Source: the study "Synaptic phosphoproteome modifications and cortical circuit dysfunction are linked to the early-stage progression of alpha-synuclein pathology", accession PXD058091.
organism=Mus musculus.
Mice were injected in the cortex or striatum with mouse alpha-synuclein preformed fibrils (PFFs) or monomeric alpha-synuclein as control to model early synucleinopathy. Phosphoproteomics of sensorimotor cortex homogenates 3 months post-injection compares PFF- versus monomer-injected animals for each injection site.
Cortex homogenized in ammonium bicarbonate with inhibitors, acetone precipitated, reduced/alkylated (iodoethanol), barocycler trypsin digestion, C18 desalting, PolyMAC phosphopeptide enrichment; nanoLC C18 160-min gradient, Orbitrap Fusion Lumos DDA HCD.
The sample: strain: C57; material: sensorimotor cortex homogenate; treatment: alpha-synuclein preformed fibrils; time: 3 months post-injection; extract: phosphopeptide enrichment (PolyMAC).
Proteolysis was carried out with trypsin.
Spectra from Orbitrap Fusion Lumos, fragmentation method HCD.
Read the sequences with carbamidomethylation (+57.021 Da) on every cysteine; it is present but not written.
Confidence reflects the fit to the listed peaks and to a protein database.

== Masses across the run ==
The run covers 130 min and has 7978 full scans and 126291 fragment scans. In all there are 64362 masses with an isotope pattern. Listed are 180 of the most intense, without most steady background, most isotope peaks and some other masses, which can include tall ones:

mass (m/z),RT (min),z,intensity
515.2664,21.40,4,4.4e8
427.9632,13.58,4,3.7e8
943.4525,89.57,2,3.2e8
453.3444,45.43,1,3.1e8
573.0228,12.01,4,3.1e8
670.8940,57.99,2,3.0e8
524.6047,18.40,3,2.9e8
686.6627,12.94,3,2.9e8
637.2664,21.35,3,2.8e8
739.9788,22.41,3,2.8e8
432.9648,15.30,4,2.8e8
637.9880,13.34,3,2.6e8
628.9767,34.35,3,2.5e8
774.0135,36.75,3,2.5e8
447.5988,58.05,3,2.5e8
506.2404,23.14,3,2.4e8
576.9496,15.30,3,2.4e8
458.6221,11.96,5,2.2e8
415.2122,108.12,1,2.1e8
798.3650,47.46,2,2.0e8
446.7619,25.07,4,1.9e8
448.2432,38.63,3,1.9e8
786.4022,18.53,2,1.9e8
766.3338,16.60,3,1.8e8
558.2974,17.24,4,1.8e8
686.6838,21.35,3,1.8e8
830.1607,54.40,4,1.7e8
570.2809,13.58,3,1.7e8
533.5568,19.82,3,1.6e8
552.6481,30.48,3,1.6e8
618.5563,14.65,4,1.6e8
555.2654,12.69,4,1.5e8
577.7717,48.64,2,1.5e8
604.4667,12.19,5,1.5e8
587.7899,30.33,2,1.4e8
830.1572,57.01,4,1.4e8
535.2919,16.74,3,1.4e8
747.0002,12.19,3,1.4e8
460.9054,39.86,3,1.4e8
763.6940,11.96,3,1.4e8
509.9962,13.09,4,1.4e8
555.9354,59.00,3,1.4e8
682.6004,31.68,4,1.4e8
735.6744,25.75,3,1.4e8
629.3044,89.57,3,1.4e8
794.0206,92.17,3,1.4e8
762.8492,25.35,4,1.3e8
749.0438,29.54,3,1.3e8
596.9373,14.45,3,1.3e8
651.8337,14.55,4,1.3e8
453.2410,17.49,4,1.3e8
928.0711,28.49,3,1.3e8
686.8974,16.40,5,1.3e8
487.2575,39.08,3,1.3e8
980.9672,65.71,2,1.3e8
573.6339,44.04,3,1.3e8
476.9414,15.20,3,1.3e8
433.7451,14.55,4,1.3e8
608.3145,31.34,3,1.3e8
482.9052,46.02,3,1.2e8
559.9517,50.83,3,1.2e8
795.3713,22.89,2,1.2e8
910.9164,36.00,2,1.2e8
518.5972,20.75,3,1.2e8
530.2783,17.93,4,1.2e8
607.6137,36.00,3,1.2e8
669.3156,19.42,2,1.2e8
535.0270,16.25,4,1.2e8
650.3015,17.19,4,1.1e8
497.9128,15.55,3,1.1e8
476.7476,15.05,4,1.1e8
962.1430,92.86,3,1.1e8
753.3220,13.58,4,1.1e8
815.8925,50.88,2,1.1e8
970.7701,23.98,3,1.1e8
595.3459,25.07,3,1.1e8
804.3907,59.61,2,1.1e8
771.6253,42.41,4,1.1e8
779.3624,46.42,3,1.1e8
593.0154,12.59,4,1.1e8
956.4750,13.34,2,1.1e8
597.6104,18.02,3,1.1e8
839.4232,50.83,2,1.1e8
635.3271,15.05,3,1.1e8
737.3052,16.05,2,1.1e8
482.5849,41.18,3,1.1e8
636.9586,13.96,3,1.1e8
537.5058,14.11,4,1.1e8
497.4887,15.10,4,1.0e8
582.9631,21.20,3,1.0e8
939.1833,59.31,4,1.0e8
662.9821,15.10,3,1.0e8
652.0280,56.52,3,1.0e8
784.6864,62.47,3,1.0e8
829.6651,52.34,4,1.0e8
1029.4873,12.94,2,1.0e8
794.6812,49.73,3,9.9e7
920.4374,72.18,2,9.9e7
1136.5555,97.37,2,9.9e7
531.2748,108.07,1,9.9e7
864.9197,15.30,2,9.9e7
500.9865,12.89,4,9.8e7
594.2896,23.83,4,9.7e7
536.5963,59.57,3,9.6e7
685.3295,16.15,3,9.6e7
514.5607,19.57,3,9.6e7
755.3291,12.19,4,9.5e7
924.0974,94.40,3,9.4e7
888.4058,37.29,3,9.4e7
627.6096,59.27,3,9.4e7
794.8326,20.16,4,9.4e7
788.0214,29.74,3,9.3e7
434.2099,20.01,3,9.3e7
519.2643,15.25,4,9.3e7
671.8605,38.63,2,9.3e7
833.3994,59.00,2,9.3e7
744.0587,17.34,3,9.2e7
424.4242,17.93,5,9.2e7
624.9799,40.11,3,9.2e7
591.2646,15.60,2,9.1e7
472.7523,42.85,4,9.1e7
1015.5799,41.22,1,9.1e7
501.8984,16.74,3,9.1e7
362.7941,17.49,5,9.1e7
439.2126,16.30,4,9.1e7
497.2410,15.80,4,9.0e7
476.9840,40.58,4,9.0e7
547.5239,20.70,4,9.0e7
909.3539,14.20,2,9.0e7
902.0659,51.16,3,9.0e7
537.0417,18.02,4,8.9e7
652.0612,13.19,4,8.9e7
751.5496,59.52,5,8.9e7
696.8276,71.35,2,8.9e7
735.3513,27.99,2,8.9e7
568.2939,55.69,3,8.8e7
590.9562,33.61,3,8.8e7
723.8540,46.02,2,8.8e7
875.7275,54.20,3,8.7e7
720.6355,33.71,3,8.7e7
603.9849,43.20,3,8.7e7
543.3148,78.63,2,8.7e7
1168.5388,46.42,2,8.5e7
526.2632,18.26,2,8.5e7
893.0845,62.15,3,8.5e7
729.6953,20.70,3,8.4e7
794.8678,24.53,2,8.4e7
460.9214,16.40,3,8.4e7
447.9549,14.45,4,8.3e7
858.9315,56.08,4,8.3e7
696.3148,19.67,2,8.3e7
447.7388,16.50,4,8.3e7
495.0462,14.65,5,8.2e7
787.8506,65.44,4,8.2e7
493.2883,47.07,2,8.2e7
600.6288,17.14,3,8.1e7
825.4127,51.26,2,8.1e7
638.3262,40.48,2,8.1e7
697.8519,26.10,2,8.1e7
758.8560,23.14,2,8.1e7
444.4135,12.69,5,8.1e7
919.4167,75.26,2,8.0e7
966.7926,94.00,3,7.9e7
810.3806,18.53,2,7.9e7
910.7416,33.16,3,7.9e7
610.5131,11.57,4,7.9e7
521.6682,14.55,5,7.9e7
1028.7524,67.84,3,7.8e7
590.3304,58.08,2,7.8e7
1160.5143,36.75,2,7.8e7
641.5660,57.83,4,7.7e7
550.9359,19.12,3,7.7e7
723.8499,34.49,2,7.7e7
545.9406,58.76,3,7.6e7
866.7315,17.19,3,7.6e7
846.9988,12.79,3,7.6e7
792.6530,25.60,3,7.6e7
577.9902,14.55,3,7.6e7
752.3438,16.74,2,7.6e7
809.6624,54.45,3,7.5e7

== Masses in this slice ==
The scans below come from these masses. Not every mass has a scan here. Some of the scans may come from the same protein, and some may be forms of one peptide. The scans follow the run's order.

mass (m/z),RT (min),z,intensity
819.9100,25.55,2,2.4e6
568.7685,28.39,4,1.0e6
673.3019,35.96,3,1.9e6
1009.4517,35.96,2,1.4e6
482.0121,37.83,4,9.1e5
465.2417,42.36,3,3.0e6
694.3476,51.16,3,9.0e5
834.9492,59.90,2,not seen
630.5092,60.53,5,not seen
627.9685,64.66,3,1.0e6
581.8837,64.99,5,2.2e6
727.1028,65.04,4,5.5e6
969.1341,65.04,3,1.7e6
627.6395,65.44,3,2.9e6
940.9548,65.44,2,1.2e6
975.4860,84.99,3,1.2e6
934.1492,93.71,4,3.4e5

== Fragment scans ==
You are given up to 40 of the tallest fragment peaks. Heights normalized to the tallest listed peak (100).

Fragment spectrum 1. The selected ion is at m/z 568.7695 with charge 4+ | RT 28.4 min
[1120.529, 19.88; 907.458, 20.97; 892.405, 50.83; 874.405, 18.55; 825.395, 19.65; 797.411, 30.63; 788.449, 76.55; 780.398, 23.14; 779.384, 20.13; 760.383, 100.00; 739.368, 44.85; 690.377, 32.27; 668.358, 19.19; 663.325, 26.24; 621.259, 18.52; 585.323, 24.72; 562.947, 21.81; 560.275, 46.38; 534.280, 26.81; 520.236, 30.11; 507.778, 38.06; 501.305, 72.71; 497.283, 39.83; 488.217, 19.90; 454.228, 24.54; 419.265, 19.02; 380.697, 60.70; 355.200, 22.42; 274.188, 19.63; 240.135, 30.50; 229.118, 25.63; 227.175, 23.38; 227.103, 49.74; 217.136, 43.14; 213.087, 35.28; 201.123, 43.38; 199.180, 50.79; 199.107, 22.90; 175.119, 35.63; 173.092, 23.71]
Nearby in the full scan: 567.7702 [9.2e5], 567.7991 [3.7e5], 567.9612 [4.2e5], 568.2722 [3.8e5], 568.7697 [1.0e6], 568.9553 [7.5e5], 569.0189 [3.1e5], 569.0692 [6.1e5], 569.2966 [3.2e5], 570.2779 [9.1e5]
First choice: ATS(ph)PPHLDGTSNPESTVPEKK
Certainty: weak
Alternative assignments: ATSPPHLDGT(ph)SNPESTVPEKK - very weak; ATSPPHLDGTS(ph)NPESTVPEKK - very weak
Source protein: Protein PML (Pml, Q60953), if the peptide is right
Fragment annotation (top candidate):
[1120.529, 19.88 <n/a>; 907.458, 20.97 <n/a>; 892.405, 50.83 <n/a>; 874.405, 18.55 <n/a>; 825.395, 19.65 <n/a>; 797.411, 30.63 <n/a>; 788.449, 76.55 <y7>; 780.398, 23.14 <n/a>; 779.384, 20.13 <n/a>; 760.383, 100.00 <n/a>; 739.368, 44.85 <n/a>; 690.377, 32.27 <n/a>; 668.358, 19.19 <n/a>; 663.325, 26.24 <n/a>; 621.259, 18.52 <n/a>; 585.323, 24.72 <n/a>; 562.947, 21.81 <n/a>; 560.275, 46.38 <n/a>; 534.280, 26.81 <n/a>; 520.236, 30.11 <n/a>; 507.778, 38.06 <y9^2+>; 501.305, 72.71 <y4>; 497.283, 39.83 <n/a>; 488.217, 19.90 <n/a>; 454.228, 24.54 <n/a>; 419.265, 19.02 <n/a>; 380.697, 60.70 <n/a>; 355.200, 22.42 <n/a>; 274.188, 19.63 <n/a>; 240.135, 30.50 <n/a>; 229.118, 25.63 <n/a>; 227.175, 23.38 <n/a>; 227.103, 49.74 <n/a>; 217.136, 43.14 <n/a>; 213.087, 35.28 <n/a>; 201.123, 43.38 <n/a>; 199.180, 50.79 <n/a>; 199.107, 22.90 <n/a>; 175.119, 35.63 <n/a>; 173.092, 23.71 <b2>]
Another precursor seems to contribute: EKEVVPDFPEDKGSK (3+), giving 419.265 [y4] | 585.323 [b5] | 760.383 [y7] | 907.458 [y8]

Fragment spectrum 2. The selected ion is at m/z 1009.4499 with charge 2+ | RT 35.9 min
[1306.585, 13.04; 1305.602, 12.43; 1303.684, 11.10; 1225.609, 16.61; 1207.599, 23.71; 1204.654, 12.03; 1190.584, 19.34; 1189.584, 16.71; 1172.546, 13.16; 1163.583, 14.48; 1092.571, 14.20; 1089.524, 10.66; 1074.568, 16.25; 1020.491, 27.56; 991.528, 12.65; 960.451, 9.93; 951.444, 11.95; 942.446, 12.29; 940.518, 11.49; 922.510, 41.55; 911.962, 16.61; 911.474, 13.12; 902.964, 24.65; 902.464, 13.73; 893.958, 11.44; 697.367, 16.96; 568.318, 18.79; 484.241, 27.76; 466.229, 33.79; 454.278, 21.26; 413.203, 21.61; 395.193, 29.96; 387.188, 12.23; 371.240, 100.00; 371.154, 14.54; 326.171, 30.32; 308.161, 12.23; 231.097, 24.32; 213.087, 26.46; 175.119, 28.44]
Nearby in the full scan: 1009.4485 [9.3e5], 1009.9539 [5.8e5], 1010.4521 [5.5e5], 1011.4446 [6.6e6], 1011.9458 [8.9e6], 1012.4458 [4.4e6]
First choice: ETISAIDTS(ph)PKENT(ph)PVR
Certainty: very strong
Alternative assignments: none
Source protein: Protein shisa-6 (Shisa6, Q3UH99)
Fragment annotation:
[1306.585, 13.04 <n/a>; 1305.602, 12.43 <y11-H3PO4>; 1303.684, 11.10 <n/a>; 1225.609, 16.61 <n/a>; 1207.599, 23.71 <n/a>; 1204.654, 12.03 <n/a>; 1190.584, 19.34 <n/a>; 1189.584, 16.71 <n/a>; 1172.546, 13.16 <n/a>; 1163.583, 14.48 <n/a>; 1092.571, 14.20 <n/a>; 1089.524, 10.66 <y9-H3PO4>; 1074.568, 16.25 <n/a>; 1020.491, 27.56 <y8>; 991.528, 12.65 <n/a>; 960.451, 9.93 <precursor-H3PO4^2+>; 951.444, 11.95 <n/a>; 942.446, 12.29 <n/a>; 940.518, 11.49 <n/a>; 922.510, 41.55 <y8-H3PO4>; 911.962, 16.61 <n/a>; 911.474, 13.12 <n/a>; 902.964, 24.65 <n/a>; 902.464, 13.73 <n/a>; 893.958, 11.44 <n/a>; 697.367, 16.96 <y6-H3PO4>; 568.318, 18.79 <y5-H3PO4>; 484.241, 27.76 <b5-H2O>; 466.229, 33.79 <n/a>; 454.278, 21.26 <y4-H3PO4>; 413.203, 21.61 <b4-H2O>; 395.193, 29.96 <n/a>; 387.188, 12.23 <int(SAID)>; 371.240, 100.00 <y3>; 371.154, 14.54 <n/a>; 326.171, 30.32 <b3-H2O>; 308.161, 12.23 <n/a>; 231.097, 24.32 <b2>; 213.087, 26.46 <b2-H2O>; 175.119, 28.44 <y1>]

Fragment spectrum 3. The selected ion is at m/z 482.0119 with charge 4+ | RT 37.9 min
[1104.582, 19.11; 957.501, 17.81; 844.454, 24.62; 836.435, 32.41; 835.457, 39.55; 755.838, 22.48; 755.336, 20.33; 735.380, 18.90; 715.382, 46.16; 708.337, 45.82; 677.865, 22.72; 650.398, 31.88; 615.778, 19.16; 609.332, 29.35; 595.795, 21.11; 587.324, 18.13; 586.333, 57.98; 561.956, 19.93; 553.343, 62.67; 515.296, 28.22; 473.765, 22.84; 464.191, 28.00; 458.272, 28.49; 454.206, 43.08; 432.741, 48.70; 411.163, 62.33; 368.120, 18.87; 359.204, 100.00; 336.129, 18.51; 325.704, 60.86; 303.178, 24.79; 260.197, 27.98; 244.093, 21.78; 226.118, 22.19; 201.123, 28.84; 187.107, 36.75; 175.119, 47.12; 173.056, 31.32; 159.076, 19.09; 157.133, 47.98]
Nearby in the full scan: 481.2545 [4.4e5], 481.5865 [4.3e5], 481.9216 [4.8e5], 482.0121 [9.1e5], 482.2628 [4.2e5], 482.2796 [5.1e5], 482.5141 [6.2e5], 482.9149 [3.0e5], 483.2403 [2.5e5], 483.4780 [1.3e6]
First choice: IKVDN(deam)HLFNKENLPSR
Certainty: strong
Alternative assignments: none
Source protein: Phosphatidylinositol 5-phosphate 4-kinase type-2 beta (Pip4k2b, Q80XI4)
Fragment annotation:
[1104.582, 19.11 <y9>; 957.501, 17.81 <y8>; 844.454, 24.62 <n/a>; 836.435, 32.41 <n/a>; 835.457, 39.55 <n/a>; 755.838, 22.48 <n/a>; 755.336, 20.33 <n/a>; 735.380, 18.90 <y12^2+>; 715.382, 46.16 <y6>; 708.337, 45.82 <n/a>; 677.865, 22.72 <y11^2+>; 650.398, 31.88 <n/a>; 615.778, 19.16 <n/a>; 609.332, 29.35 <y10^2+>; 595.795, 21.11 <n/a>; 587.324, 18.13 <n/a>; 586.333, 57.98 <y5>; 561.956, 19.93 <y14^3+>; 553.343, 62.67 <n/a>; 515.296, 28.22 <n/a>; 473.765, 22.84 <n/a>; 464.191, 28.00 <n/a>; 458.272, 28.49 <n/a>; 454.206, 43.08 <n/a>; 432.741, 48.70 <n/a>; 411.163, 62.33 <n/a>; 368.120, 18.87 <int(DN(deam)H)>; 359.204, 100.00 <y3>; 336.129, 18.51 <n/a>; 325.704, 60.86 <n/a>; 303.178, 24.79 <n/a>; 260.197, 27.98 <n/a>; 244.093, 21.78 <n/a>; 226.118, 22.19 <n/a>; 201.123, 28.84 <n/a>; 187.107, 36.75 <n/a>; 175.119, 47.12 <y1>; 173.056, 31.32 <n/a>; 159.076, 19.09 <n/a>; 157.133, 47.98 <n/a>]

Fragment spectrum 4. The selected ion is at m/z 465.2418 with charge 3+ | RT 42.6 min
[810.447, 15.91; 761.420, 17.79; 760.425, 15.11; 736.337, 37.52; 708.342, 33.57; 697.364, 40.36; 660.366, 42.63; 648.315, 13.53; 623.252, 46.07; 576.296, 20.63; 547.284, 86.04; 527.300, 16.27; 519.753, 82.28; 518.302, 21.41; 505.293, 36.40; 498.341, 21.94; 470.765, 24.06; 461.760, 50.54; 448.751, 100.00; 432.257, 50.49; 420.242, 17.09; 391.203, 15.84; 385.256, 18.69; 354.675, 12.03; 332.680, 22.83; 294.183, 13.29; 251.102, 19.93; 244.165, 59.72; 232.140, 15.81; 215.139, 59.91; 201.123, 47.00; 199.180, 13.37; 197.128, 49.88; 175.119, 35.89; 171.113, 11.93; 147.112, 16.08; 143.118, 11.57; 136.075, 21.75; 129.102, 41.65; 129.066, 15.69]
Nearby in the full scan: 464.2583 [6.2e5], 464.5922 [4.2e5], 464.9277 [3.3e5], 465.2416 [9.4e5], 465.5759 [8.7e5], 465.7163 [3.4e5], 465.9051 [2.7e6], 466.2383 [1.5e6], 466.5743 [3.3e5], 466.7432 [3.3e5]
First choice: ELLGAELRTS(ph)PK
Certainty: moderate
Alternative assignments: ELLGAELRT(ph)SPK - very weak
Source protein: Arf-GAP with GTPase, ANK repeat and PH domain-containing protein 2 (Agap2, Q3UHD9)
Fragment annotation (top candidate):
[810.447, 15.91 <n/a>; 761.420, 17.79 <n/a>; 760.425, 15.11 <n/a>; 736.337, 37.52 <n/a>; 708.342, 33.57 <n/a>; 697.364, 40.36 <n/a>; 660.366, 42.63 <n/a>; 648.315, 13.53 <n/a>; 623.252, 46.07 <n/a>; 576.296, 20.63 <y10^2+>; 547.284, 86.04 <n/a>; 527.300, 16.27 <y10-H3PO4^2+>; 519.753, 82.28 <y9^2+>; 518.302, 21.41 <n/a>; 505.293, 36.40 <n/a>; 498.341, 21.94 <n/a>; 470.765, 24.06 <y9-H3PO4^2+>; 461.760, 50.54 <n/a>; 448.751, 100.00 <n/a>; 432.257, 50.49 <n/a>; 420.242, 17.09 <n/a>; 391.203, 15.84 <y6^2+>; 385.256, 18.69 <n/a>; 354.675, 12.03 <n/a>; 332.680, 22.83 <n/a>; 294.183, 13.29 <n/a>; 251.102, 19.93 <n/a>; 244.165, 59.72 <y2>; 232.140, 15.81 <n/a>; 215.139, 59.91 <a2>; 201.123, 47.00 <n/a>; 199.180, 13.37 <n/a>; 197.128, 49.88 <n/a>; 175.119, 35.89 <n/a>; 171.113, 11.93 <n/a>; 147.112, 16.08 <y1>; 143.118, 11.57 <n/a>; 136.075, 21.75 <n/a>; 129.102, 41.65 <y1-H2O>; 129.066, 15.69 <n/a>]

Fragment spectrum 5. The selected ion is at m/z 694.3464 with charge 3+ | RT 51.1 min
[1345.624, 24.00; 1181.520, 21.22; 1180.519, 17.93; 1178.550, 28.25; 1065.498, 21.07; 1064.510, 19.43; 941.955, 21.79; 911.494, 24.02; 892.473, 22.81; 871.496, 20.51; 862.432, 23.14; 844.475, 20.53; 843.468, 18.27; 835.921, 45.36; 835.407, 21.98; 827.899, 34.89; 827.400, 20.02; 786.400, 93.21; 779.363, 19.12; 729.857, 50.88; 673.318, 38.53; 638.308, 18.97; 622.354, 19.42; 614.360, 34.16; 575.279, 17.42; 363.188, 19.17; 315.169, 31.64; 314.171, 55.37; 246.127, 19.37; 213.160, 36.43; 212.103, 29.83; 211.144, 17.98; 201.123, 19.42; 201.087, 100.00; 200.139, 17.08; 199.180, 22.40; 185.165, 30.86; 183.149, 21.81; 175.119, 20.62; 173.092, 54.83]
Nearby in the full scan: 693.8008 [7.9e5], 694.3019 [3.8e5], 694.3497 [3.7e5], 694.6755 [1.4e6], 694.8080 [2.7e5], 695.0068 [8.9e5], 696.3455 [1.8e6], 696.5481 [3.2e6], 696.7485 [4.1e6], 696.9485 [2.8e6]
First choice: AKDLPTFKDN(deam)DFLNEGQK
Certainty: moderate
Alternative assignments: none
Source protein: Phosphatidylinositol 5-phosphate 4-kinase type-2 beta (Pip4k2b, Q80XI4), if the peptide is right
Fragment annotation:
[1345.624, 24.00 <n/a>; 1181.520, 21.22 <y10 13C>; 1180.519, 17.93 <y10>; 1178.550, 28.25 <n/a>; 1065.498, 21.07 <y9>; 1064.510, 19.43 <n/a>; 941.955, 21.79 <n/a>; 911.494, 24.02 <n/a>; 892.473, 22.81 <n/a>; 871.496, 20.51 <n/a>; 862.432, 23.14 <n/a>; 844.475, 20.53 <n/a>; 843.468, 18.27 <n/a>; 835.921, 45.36 <n/a>; 835.407, 21.98 <n/a>; 827.899, 34.89 <y14^2+ 13C>; 827.400, 20.02 <y14^2+>; 786.400, 93.21 <n/a>; 779.363, 19.12 <n/a>; 729.857, 50.88 <n/a>; 673.318, 38.53 <n/a>; 638.308, 18.97 <n/a>; 622.354, 19.42 <n/a>; 614.360, 34.16 <n/a>; 575.279, 17.42 <y5>; 363.188, 19.17 <n/a>; 315.169, 31.64 <b3>; 314.171, 55.37 <n/a>; 246.127, 19.37 <n/a>; 213.160, 36.43 <n/a>; 212.103, 29.83 <n/a>; 211.144, 17.98 <n/a>; 201.123, 19.42 <n/a>; 201.087, 100.00 <n/a>; 200.139, 17.08 <b2>; 199.180, 22.40 <n/a>; 185.165, 30.86 <n/a>; 183.149, 21.81 <n/a>; 175.119, 20.62 <n/a>; 173.092, 54.83 <n/a>]

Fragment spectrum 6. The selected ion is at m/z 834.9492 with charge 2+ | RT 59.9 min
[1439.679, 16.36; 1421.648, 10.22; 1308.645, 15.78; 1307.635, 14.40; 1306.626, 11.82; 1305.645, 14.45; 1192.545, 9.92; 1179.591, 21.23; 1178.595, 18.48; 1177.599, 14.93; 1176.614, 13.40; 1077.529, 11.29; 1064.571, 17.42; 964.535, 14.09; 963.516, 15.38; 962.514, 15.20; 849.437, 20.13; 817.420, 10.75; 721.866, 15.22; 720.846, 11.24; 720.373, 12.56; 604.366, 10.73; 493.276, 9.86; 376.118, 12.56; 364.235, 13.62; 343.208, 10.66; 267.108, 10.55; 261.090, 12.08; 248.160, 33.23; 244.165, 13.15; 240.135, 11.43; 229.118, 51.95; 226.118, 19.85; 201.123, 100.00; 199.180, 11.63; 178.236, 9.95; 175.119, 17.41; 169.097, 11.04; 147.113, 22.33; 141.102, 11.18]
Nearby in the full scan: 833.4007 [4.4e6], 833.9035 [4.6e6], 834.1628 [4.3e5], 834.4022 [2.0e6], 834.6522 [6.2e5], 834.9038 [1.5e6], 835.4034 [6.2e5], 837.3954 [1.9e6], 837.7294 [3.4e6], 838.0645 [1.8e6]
First choice: unknown

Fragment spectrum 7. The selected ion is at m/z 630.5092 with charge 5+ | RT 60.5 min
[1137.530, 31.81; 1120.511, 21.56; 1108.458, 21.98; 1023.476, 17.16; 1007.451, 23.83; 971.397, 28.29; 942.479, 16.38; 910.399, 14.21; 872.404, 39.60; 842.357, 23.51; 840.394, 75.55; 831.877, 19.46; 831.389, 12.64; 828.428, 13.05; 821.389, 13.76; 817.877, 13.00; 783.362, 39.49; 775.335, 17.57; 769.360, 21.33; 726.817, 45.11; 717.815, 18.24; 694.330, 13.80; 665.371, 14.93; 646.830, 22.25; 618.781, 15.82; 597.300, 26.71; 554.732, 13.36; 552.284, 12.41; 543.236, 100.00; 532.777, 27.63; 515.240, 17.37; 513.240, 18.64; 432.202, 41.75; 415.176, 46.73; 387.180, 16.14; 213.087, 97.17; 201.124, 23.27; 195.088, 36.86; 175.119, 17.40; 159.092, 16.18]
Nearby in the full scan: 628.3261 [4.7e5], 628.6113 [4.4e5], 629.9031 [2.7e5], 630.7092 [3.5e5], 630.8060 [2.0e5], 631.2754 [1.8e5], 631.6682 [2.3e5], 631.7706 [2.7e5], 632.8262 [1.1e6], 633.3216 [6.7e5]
First choice: KPSAGEAGGWSDKDLEDIVEGGGYKPDKN(deam)K
Certainty: very weak
Alternative assignments: none
Source protein: CD99 antigen-like protein 2 (Cd99l2, Q8BIF0), if the peptide is right
Fragment annotation:
[1137.530, 31.81 <n/a>; 1120.511, 21.56 <n/a>; 1108.458, 21.98 <n/a>; 1023.476, 17.16 <n/a>; 1007.451, 23.83 <n/a>; 971.397, 28.29 <n/a>; 942.479, 16.38 <n/a>; 910.399, 14.21 <n/a>; 872.404, 39.60 <b17^2+>; 842.357, 23.51 <n/a>; 840.394, 75.55 <n/a>; 831.877, 19.46 <n/a>; 831.389, 12.64 <n/a>; 828.428, 13.05 <n/a>; 821.389, 13.76 <n/a>; 817.877, 13.00 <n/a>; 783.362, 39.49 <n/a>; 775.335, 17.57 <n/a>; 769.360, 21.33 <n/a>; 726.817, 45.11 <n/a>; 717.815, 18.24 <n/a>; 694.330, 13.80 <n/a>; 665.371, 14.93 <n/a>; 646.830, 22.25 <y12^2+>; 618.781, 15.82 <n/a>; 597.300, 26.71 <y11^2+>; 554.732, 13.36 <n/a>; 552.284, 12.41 <b6-H2O>; 543.236, 100.00 <n/a>; 532.777, 27.63 <y10^2+>; 515.240, 17.37 <n/a>; 513.240, 18.64 <n/a>; 432.202, 41.75 <n/a>; 415.176, 46.73 <n/a>; 387.180, 16.14 <n/a>; 213.087, 97.17 <n/a>; 201.124, 23.27 <n/a>; 195.088, 36.86 <n/a>; 175.119, 17.40 <n/a>; 159.092, 16.18 <immonium W>]

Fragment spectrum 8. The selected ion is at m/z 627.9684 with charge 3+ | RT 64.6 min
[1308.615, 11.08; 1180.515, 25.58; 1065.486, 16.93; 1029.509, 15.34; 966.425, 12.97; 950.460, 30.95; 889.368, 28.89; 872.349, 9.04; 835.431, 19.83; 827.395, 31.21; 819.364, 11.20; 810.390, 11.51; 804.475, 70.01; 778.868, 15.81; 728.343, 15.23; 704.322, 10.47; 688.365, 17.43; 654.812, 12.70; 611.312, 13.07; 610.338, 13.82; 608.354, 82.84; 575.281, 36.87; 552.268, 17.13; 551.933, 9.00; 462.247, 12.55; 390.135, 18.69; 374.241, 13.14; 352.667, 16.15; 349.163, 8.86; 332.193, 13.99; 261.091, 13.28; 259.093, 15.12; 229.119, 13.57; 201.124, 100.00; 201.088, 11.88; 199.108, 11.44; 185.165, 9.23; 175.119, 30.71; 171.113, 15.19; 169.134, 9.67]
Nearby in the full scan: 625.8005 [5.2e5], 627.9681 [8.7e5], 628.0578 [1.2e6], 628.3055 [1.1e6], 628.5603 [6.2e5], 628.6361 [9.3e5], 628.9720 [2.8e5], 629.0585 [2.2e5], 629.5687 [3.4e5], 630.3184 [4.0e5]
First choice: DLPTFKDN(deam)DFLNEGQK
Certainty: very strong
Alternative assignments: none
Source protein: Phosphatidylinositol 5-phosphate 4-kinase type-2 beta (Pip4k2b, Q80XI4)
Fragment annotation:
[1308.615, 11.08 <y11>; 1180.515, 25.58 <y10>; 1065.486, 16.93 <y9>; 1029.509, 15.34 <n/a>; 966.425, 12.97 <n/a>; 950.460, 30.95 <y8>; 889.368, 28.89 <n/a>; 872.349, 9.04 <n/a>; 835.431, 19.83 <y7>; 827.395, 31.21 <y14^2+>; 819.364, 11.20 <n/a>; 810.390, 11.51 <n/a>; 804.475, 70.01 <n/a>; 778.868, 15.81 <y13^2+>; 728.343, 15.23 <y12^2+>; 704.322, 10.47 <int(PTFKDN(deam))>; 688.365, 17.43 <y6>; 654.812, 12.70 <y11^2+>; 611.312, 13.07 <n/a>; 610.338, 13.82 <n/a>; 608.354, 82.84 <n/a>; 575.281, 36.87 <y5>; 552.268, 17.13 <y14^3+ 13C>; 551.933, 9.00 <y14^3+>; 462.247, 12.55 <n/a>; 390.135, 18.69 <n/a>; 374.241, 13.14 <n/a>; 352.667, 16.15 <n/a>; 349.163, 8.86 <n/a>; 332.193, 13.99 <y3>; 261.091, 13.28 <n/a>; 259.093, 15.12 <n/a>; 229.119, 13.57 <b2>; 201.124, 100.00 <a2>; 201.088, 11.88 <n/a>; 199.108, 11.44 <int(PT)>; 185.165, 9.23 <n/a>; 175.119, 30.71 <n/a>; 171.113, 15.19 <int(PT-CO)>; 169.134, 9.67 <n/a>]

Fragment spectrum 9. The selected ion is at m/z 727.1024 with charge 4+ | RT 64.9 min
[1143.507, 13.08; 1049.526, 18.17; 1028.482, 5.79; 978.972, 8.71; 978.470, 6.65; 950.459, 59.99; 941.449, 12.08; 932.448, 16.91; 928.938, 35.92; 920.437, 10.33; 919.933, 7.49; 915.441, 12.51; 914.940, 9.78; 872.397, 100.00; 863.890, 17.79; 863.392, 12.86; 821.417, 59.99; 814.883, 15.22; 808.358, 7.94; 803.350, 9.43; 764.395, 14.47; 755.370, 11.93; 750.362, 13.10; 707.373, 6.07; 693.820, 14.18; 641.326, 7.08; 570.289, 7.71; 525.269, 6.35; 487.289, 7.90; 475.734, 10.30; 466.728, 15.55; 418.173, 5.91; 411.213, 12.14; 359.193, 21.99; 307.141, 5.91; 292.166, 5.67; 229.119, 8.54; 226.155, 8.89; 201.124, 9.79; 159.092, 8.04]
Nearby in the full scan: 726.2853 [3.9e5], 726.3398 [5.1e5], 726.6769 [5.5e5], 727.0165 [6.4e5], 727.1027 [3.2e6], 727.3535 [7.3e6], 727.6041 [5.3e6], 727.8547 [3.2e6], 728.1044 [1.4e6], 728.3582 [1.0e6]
First choice: KPSAGEAGGWSDKDLEDIVEGGGYKPDK
Certainty: very strong
Alternative assignments: none
Source protein: CD99 antigen-like protein 2 (Cd99l2, Q8BIF0)
Fragment annotation:
[1143.507, 13.08 <b12>; 1049.526, 18.17 <y10>; 1028.482, 5.79 <b11>; 978.972, 8.71 <b19^2+ 13C>; 978.470, 6.65 <b19^2+>; 950.459, 59.99 <y9>; 941.449, 12.08 <b10>; 932.448, 16.91 <y9-H2O>; 928.938, 35.92 <b18^2+>; 920.437, 10.33 <b27^3+>; 919.933, 7.49 <b18-H2O^2+>; 915.441, 12.51 <n/a>; 914.940, 9.78 <n/a>; 872.397, 100.00 <b17^2+>; 863.890, 17.79 <b17-NH3^2+>; 863.392, 12.86 <b17-H2O^2+>; 821.417, 59.99 <y8>; 814.883, 15.22 <b16^2+>; 808.358, 7.94 <n/a>; 803.350, 9.43 <n/a>; 764.395, 14.47 <y7>; 755.370, 11.93 <b9>; 750.362, 13.10 <b15^2+>; 707.373, 6.07 <y6>; 693.820, 14.18 <b14^2+>; 641.326, 7.08 <b7>; 570.289, 7.71 <b6>; 525.269, 6.35 <y10^2+>; 487.289, 7.90 <y4>; 475.734, 10.30 <y9^2+>; 466.728, 15.55 <y9-H2O^2+>; 418.173, 5.91 <n/a>; 411.213, 12.14 <y8^2+>; 359.193, 21.99 <y3>; 307.141, 5.91 <n/a>; 292.166, 5.67 <int(YK)>; 229.119, 8.54 <int(DL)>; 226.155, 8.89 <b2>; 201.124, 9.79 <int(DL-CO)>; 159.092, 8.04 <immonium W>]

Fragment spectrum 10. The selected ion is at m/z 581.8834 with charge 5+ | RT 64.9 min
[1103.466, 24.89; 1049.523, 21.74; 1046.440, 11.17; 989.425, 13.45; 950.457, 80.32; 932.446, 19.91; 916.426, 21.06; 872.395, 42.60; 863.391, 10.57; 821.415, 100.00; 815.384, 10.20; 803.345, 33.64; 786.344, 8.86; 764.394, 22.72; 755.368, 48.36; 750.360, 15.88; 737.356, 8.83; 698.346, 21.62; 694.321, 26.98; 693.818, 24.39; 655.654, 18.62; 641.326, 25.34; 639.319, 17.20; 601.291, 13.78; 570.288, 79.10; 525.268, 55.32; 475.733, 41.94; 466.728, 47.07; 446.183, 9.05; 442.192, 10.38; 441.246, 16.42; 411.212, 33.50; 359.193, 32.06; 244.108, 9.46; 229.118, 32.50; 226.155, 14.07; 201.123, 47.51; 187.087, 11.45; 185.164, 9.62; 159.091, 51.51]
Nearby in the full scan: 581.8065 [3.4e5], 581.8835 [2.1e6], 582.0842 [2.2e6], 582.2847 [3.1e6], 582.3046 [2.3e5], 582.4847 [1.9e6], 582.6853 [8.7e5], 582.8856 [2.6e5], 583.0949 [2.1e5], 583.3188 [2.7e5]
Same neutral mass as scan 9, at another charge and at about the same time. The peaks in common include scan 9's y3, y7, y8, y8^2+, y9, y9^2+, y10 and y10^2+.
First choice: KPSAGEAGGWSDKDLEDIVEGGGYKPDK
Certainty: very strong
Alternative assignments: none
Source protein: CD99 antigen-like protein 2 (Cd99l2, Q8BIF0)
Fragment annotation:
[1103.466, 24.89 <n/a>; 1049.523, 21.74 <y10>; 1046.440, 11.17 <n/a>; 989.425, 13.45 <n/a>; 950.457, 80.32 <y9>; 932.446, 19.91 <y9-H2O>; 916.426, 21.06 <n/a>; 872.395, 42.60 <b17^2+>; 863.391, 10.57 <b17-H2O^2+>; 821.415, 100.00 <y8>; 815.384, 10.20 <n/a>; 803.345, 33.64 <n/a>; 786.344, 8.86 <n/a>; 764.394, 22.72 <y7>; 755.368, 48.36 <b9>; 750.360, 15.88 <b15^2+>; 737.356, 8.83 <b9-H2O>; 698.346, 21.62 <b8>; 694.321, 26.98 <b14^2+ 13C>; 693.818, 24.39 <b14^2+>; 655.654, 18.62 <y18^3+>; 641.326, 25.34 <b7>; 639.319, 17.20 <y12^2+>; 601.291, 13.78 <n/a>; 570.288, 79.10 <b6>; 525.268, 55.32 <y10^2+>; 475.733, 41.94 <y9^2+>; 466.728, 47.07 <y9-H2O^2+>; 446.183, 9.05 <n/a>; 442.192, 10.38 <int(PSAGE)>; 441.246, 16.42 <b5>; 411.212, 33.50 <y8^2+>; 359.193, 32.06 <y3>; 244.108, 9.46 <int(GW)>; 229.118, 32.50 <int(DL)>; 226.155, 14.07 <b2>; 201.123, 47.51 <int(DL-CO)>; 187.087, 11.45 <n/a>; 185.164, 9.62 <n/a>; 159.091, 51.51 <immonium W>]

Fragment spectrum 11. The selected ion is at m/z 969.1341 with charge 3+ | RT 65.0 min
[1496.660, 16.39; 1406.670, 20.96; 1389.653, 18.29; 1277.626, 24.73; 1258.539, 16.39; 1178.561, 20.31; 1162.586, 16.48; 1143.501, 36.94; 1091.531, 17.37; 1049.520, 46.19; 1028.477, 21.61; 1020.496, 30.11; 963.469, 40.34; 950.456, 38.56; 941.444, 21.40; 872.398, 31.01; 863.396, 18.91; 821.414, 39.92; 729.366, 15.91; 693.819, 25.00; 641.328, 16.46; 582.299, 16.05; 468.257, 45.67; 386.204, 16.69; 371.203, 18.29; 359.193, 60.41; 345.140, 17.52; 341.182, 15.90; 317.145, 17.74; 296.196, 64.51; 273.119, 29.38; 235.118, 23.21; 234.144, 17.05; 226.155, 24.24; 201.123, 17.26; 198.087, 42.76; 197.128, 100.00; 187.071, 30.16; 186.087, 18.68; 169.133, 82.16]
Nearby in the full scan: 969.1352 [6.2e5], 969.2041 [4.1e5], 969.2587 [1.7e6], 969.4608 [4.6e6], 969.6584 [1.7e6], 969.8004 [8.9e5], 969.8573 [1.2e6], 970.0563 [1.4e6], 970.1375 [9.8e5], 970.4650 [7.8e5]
The same neutral mass as scan 9, at another charge and at about the same time. Shared peaks include that scan's b11, b12, b14^2+, b17^2+, y3, y8, y9 and y10.
First choice: KPSAGEAGGWSDKDLEDIVEGGGYKPDK
Certainty: strong
Alternative assignments: none
Source protein: CD99 antigen-like protein 2 (Cd99l2, Q8BIF0)
Fragment annotation:
[1496.660, 16.39 <n/a>; 1406.670, 20.96 <y13>; 1389.653, 18.29 <y13-NH3>; 1277.626, 24.73 <y12>; 1258.539, 16.39 <n/a>; 1178.561, 20.31 <n/a>; 1162.586, 16.48 <n/a>; 1143.501, 36.94 <b12>; 1091.531, 17.37 <n/a>; 1049.520, 46.19 <y10>; 1028.477, 21.61 <b11>; 1020.496, 30.11 <n/a>; 963.469, 40.34 <precursor-NH3^3+>; 950.456, 38.56 <y9>; 941.444, 21.40 <b10>; 872.398, 31.01 <b17^2+>; 863.396, 18.91 <b17-H2O^2+>; 821.414, 39.92 <y8>; 729.366, 15.91 <n/a>; 693.819, 25.00 <b14^2+>; 641.328, 16.46 <b7>; 582.299, 16.05 <n/a>; 468.257, 45.67 <n/a>; 386.204, 16.69 <n/a>; 371.203, 18.29 <n/a>; 359.193, 60.41 <y3>; 345.140, 17.52 <int(SAGE)>; 341.182, 15.90 <y3-H2O>; 317.145, 17.74 <n/a>; 296.196, 64.51 <n/a>; 273.119, 29.38 <n/a>; 235.118, 23.21 <n/a>; 234.144, 17.05 <n/a>; 226.155, 24.24 <b2>; 201.123, 17.26 <n/a>; 198.087, 42.76 <n/a>; 197.128, 100.00 <n/a>; 187.071, 30.16 <int(GE)>; 186.087, 18.68 <int(AGG)>; 169.133, 82.16 <n/a>]

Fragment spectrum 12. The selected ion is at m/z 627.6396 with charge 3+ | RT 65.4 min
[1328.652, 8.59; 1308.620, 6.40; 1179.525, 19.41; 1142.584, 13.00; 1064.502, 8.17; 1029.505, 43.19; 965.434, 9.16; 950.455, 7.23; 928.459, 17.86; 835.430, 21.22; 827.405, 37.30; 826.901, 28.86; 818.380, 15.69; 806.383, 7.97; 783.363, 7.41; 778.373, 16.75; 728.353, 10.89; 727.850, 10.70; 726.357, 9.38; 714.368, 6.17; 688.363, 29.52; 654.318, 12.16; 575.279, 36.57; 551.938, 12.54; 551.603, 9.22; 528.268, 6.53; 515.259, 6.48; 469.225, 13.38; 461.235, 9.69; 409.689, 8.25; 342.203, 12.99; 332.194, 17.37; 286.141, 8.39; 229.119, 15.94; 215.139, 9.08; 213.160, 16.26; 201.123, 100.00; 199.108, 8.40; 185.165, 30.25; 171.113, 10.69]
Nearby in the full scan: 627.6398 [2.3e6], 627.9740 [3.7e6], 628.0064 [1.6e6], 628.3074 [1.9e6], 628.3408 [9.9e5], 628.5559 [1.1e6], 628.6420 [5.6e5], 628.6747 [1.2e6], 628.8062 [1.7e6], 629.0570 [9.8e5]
Relative to scan 8, this peptide measures about 0.99 Da lighter. Shared peaks include scan 8's b2, y3, y5, y6, y7 and y8. Moved by the same mass, divided by the ion's charge: that scan's y9 to 1064.502, y10 to 1179.525, y11^2+ to 654.318, y12^2+ to 727.850, y13^2+ to 778.373.
First choice: DLPTFKDNDFLNEGQK
Certainty: very strong
Alternative assignments: none
Source protein: Phosphatidylinositol 5-phosphate 4-kinase type-2 beta (Pip4k2b, Q80XI4)
Fragment annotation:
[1328.652, 8.59 <n/a>; 1308.620, 6.40 <n/a>; 1179.525, 19.41 <y10>; 1142.584, 13.00 <n/a>; 1064.502, 8.17 <y9>; 1029.505, 43.19 <n/a>; 965.434, 9.16 <n/a>; 950.455, 7.23 <y8>; 928.459, 17.86 <n/a>; 835.430, 21.22 <y7>; 827.405, 37.30 <y14^2+ 13C>; 826.901, 28.86 <y14^2+>; 818.380, 15.69 <y14-NH3^2+>; 806.383, 7.97 <n/a>; 783.363, 7.41 <n/a>; 778.373, 16.75 <y13^2+>; 728.353, 10.89 <y12^2+ 13C>; 727.850, 10.70 <y12^2+>; 726.357, 9.38 <n/a>; 714.368, 6.17 <n/a>; 688.363, 29.52 <y6>; 654.318, 12.16 <y11^2+>; 575.279, 36.57 <y5>; 551.938, 12.54 <y14^3+ 13C>; 551.603, 9.22 <y14^3+>; 528.268, 6.53 <n/a>; 515.259, 6.48 <n/a>; 469.225, 13.38 <n/a>; 461.235, 9.69 <y4>; 409.689, 8.25 <n/a>; 342.203, 12.99 <n/a>; 332.194, 17.37 <y3>; 286.141, 8.39 <n/a>; 229.119, 15.94 <b2>; 215.139, 9.08 <n/a>; 213.160, 16.26 <n/a>; 201.123, 100.00 <a2>; 199.108, 8.40 <int(PT)>; 185.165, 30.25 <n/a>; 171.113, 10.69 <int(PT-CO)>]
Another precursor seems to contribute: IVEIVDAITTTAQSHQR (3+), giving 213.160 [b2] | 342.203 [b3] | 928.459 [y8] | 1029.505 [y9] | 1142.584 [y10] | 1328.652 [y12]

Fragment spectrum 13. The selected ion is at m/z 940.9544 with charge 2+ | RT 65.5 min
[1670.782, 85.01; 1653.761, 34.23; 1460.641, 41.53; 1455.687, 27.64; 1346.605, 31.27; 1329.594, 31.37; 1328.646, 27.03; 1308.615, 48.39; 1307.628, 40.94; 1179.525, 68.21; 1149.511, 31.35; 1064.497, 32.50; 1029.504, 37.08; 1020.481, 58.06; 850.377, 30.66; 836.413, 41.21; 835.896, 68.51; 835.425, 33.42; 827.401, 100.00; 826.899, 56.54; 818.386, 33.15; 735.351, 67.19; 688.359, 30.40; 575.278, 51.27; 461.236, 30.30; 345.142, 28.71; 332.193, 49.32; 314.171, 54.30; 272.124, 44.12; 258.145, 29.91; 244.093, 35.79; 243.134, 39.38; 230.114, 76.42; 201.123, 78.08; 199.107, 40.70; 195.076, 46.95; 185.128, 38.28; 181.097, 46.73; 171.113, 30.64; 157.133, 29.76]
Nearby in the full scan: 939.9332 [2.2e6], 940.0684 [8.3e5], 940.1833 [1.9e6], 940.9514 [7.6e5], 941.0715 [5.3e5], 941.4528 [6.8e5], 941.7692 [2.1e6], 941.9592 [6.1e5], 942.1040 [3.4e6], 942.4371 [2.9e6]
Same neutral mass as scan 12, at another charge and at about the same time. The peaks in common include that scan's y3, y4, y5, y6, y7, y9, y10 and y14^2+.
First choice: DLPTFKDNDFLNEGQK
Certainty: very strong
Alternative assignments: none
Source protein: Phosphatidylinositol 5-phosphate 4-kinase type-2 beta (Pip4k2b, Q80XI4)
Fragment annotation:
[1670.782, 85.01 <n/a>; 1653.761, 34.23 <n/a>; 1460.641, 41.53 <n/a>; 1455.687, 27.64 <n/a>; 1346.605, 31.27 <n/a>; 1329.594, 31.37 <n/a>; 1328.646, 27.03 <n/a>; 1308.615, 48.39 <n/a>; 1307.628, 40.94 <y11>; 1179.525, 68.21 <y10>; 1149.511, 31.35 <n/a>; 1064.497, 32.50 <y9>; 1029.504, 37.08 <n/a>; 1020.481, 58.06 <n/a>; 850.377, 30.66 <n/a>; 836.413, 41.21 <n/a>; 835.896, 68.51 <n/a>; 835.425, 33.42 <y7>; 827.401, 100.00 <y14^2+ 13C>; 826.899, 56.54 <y14^2+>; 818.386, 33.15 <y14-NH3^2+>; 735.351, 67.19 <n/a>; 688.359, 30.40 <y6>; 575.278, 51.27 <y5>; 461.236, 30.30 <y4>; 345.142, 28.71 <n/a>; 332.193, 49.32 <y3>; 314.171, 54.30 <n/a>; 272.124, 44.12 <n/a>; 258.145, 29.91 <y2-NH3>; 244.093, 35.79 <n/a>; 243.134, 39.38 <n/a>; 230.114, 76.42 <n/a>; 201.123, 78.08 <a2>; 199.107, 40.70 <n/a>; 195.076, 46.95 <n/a>; 185.128, 38.28 <n/a>; 181.097, 46.73 <n/a>; 171.113, 30.64 <n/a>; 157.133, 29.76 <n/a>]

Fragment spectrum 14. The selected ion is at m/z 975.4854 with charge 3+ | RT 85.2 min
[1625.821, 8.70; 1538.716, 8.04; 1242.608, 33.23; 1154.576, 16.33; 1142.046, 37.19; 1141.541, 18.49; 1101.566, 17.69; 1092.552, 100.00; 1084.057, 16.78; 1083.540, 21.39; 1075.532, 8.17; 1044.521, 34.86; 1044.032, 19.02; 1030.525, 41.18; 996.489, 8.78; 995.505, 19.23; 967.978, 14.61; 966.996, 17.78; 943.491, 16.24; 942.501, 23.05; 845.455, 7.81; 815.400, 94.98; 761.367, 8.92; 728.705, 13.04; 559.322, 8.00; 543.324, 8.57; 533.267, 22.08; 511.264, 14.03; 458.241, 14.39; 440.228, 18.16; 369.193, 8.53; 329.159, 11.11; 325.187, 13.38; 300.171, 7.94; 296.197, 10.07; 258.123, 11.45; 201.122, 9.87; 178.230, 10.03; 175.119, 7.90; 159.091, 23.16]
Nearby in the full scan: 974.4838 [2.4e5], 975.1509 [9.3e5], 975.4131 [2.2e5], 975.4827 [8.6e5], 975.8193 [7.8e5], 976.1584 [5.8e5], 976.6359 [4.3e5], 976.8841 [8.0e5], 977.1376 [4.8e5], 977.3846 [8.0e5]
First choice: LSLWAAPPGPPLSGGLS(ph)PDSKPGGAPSSSR at M+1
Certainty: moderate
Alternative assignments: LSLWAAPPGPPLS(ph)GGLSPDSKPGGAPSSSR at M+1 - very weak
Source protein: Arf-GAP with GTPase, ANK repeat and PH domain-containing protein 2 (Agap2, Q3UHD9)
Fragment annotation (top candidate):
[1625.821, 8.70 <n/a>; 1538.716, 8.04 <n/a>; 1242.608, 33.23 <y13>; 1154.576, 16.33 <n/a>; 1142.046, 37.19 <y24^2+ 13C>; 1141.541, 18.49 <y24^2+>; 1101.566, 17.69 <n/a>; 1092.552, 100.00 <y24-H3PO4^2+>; 1084.057, 16.78 <n/a>; 1083.540, 21.39 <n/a>; 1075.532, 8.17 <n/a>; 1044.521, 34.86 <n/a>; 1044.032, 19.02 <y23-H3PO4^2+>; 1030.525, 41.18 <y11>; 996.489, 8.78 <n/a>; 995.505, 19.23 <y22-H3PO4^2+>; 967.978, 14.61 <n/a>; 966.996, 17.78 <y21-H3PO4^2+>; 943.491, 16.24 <y10>; 942.501, 23.05 <n/a>; 845.455, 7.81 <n/a>; 815.400, 94.98 <y9>; 761.367, 8.92 <n/a>; 728.705, 13.04 <n/a>; 559.322, 8.00 <int(PPGPPL)>; 543.324, 8.57 <n/a>; 533.267, 22.08 <y5>; 511.264, 14.03 <n/a>; 458.241, 14.39 <int(SLWA)>; 440.228, 18.16 <n/a>; 369.193, 8.53 <n/a>; 329.159, 11.11 <int(WAA)>; 325.187, 13.38 <n/a>; 300.171, 7.94 <int(LW)>; 296.197, 10.07 <b3-H2O>; 258.123, 11.45 <int(WA)>; 201.122, 9.87 <b2>; 178.230, 10.03 <n/a>; 175.119, 7.90 <y1>; 159.091, 23.16 <immonium W>]

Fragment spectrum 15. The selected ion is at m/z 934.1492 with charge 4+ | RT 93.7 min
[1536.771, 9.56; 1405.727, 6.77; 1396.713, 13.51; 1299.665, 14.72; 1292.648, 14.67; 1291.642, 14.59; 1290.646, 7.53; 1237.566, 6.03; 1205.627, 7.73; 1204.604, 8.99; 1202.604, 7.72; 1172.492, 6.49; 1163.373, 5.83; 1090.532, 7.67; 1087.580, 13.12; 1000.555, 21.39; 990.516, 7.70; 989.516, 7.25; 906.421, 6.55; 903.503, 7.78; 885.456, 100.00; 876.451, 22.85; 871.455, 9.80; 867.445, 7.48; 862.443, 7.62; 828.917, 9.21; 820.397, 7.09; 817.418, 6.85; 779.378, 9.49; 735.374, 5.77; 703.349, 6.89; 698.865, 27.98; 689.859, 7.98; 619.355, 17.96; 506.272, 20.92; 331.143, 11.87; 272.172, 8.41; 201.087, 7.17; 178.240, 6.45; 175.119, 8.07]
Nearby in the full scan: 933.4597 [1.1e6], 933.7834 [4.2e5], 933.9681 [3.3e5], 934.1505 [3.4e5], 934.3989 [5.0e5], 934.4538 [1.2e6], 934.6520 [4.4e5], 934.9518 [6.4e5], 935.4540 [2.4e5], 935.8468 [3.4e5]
First choice: AEEEECENDGVGGSLLCSYGT(ph)PPDSPGNLLSFPR
Certainty: very weak
Alternative assignments: AEEEECENDGVGGS(ph)LLCSYGTPPDSPGNLLSFPR - very weak; AEEEECENDGVGGSLLCSY(ph)GTPPDSPGNLLSFPR - very weak; AEEEECENDGVGGSLLCS(ph)YGTPPDSPGNLLSFPR - very weak
Source protein: Phosphatidylinositol 5-phosphate 4-kinase type-2 beta (Pip4k2b, Q80XI4)
Fragment annotation (top candidate):
[1536.771, 9.56 <y15-H3PO4>; 1405.727, 6.77 <n/a>; 1396.713, 13.51 <y13>; 1299.665, 14.72 <y12>; 1292.648, 14.67 <n/a>; 1291.642, 14.59 <n/a>; 1290.646, 7.53 <n/a>; 1237.566, 6.03 <n/a>; 1205.627, 7.73 <n/a>; 1204.604, 8.99 <n/a>; 1202.604, 7.72 <y11>; 1172.492, 6.49 <n/a>; 1163.373, 5.83 <b10>; 1090.532, 7.67 <n/a>; 1087.580, 13.12 <y10>; 1000.555, 21.39 <y9>; 990.516, 7.70 <n/a>; 989.516, 7.25 <n/a>; 906.421, 6.55 <n/a>; 903.503, 7.78 <y8>; 885.456, 100.00 <n/a>; 876.451, 22.85 <n/a>; 871.455, 9.80 <n/a>; 867.445, 7.48 <n/a>; 862.443, 7.62 <n/a>; 828.917, 9.21 <n/a>; 820.397, 7.09 <n/a>; 817.418, 6.85 <n/a>; 779.378, 9.49 <n/a>; 735.374, 5.77 <n/a>; 703.349, 6.89 <n/a>; 698.865, 27.98 <y13^2+>; 689.859, 7.98 <y13-H2O^2+>; 619.355, 17.96 <y5>; 506.272, 20.92 <y4>; 331.143, 11.87 <n/a>; 272.172, 8.41 <y2>; 201.087, 7.17 <b2>; 178.240, 6.45 <n/a>; 175.119, 8.07 <y1>]

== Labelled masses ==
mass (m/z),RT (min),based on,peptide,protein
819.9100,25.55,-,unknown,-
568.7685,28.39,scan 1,ATS(ph)PPHLDGTSNPESTVPEKK (only a guess),"Pml, if the peptide is right"
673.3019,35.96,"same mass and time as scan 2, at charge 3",ETISAIDTS(ph)PKENT(ph)PVR,Shisa6
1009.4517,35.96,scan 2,ETISAIDTS(ph)PKENT(ph)PVR,Shisa6
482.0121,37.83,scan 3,IKVDN(deam)HLFNKENLPSR,Pip4k2b
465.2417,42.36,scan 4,ELLGAELRTS(ph)PK (site uncertain),Agap2
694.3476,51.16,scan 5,AKDLPTFKDN(deam)DFLNEGQK (uncertain),"Pip4k2b, if the peptide is right"
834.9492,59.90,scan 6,unknown,-
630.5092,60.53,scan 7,KPSAGEAGGWSDKDLEDIVEGGGYKPDKN(deam)K (only a guess),"Cd99l2, if the peptide is right"
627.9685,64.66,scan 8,DLPTFKDN(deam)DFLNEGQK,Pip4k2b
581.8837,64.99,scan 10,KPSAGEAGGWSDKDLEDIVEGGGYKPDK,Cd99l2
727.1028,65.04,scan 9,KPSAGEAGGWSDKDLEDIVEGGGYKPDK,Cd99l2
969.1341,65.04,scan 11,KPSAGEAGGWSDKDLEDIVEGGGYKPDK,Cd99l2
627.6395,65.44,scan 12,DLPTFKDNDFLNEGQK,Pip4k2b
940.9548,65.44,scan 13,DLPTFKDNDFLNEGQK,Pip4k2b
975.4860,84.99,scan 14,LSLWAAPPGPPLSGGLS(ph)PDSKPGGAPSSSR at M+1 (site uncertain),Agap2
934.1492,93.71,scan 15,AEEEECENDGVGGSLLCSYGT(ph)PPDSPGNLLSFPR (site uncertain),Pip4k2b

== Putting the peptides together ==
- Scans 3, 8, 12, 13 and 15: 3 peptides of Phosphatidylinositol 5-phosphate 4-kinase type-2 beta (Pip4k2b, Q80XI4). These scans cover residues 77-92, 234-249 and 302-335 of its 416 residues. Scan 5 may belong here too.
- Scans 4 and 14: 2 peptides of Arf-GAP with GTPase, ANK repeat and PH domain-containing protein 2 (Agap2, Q3UHD9). These scans cover residues 112-141 and 373-384 of its 1186 residues.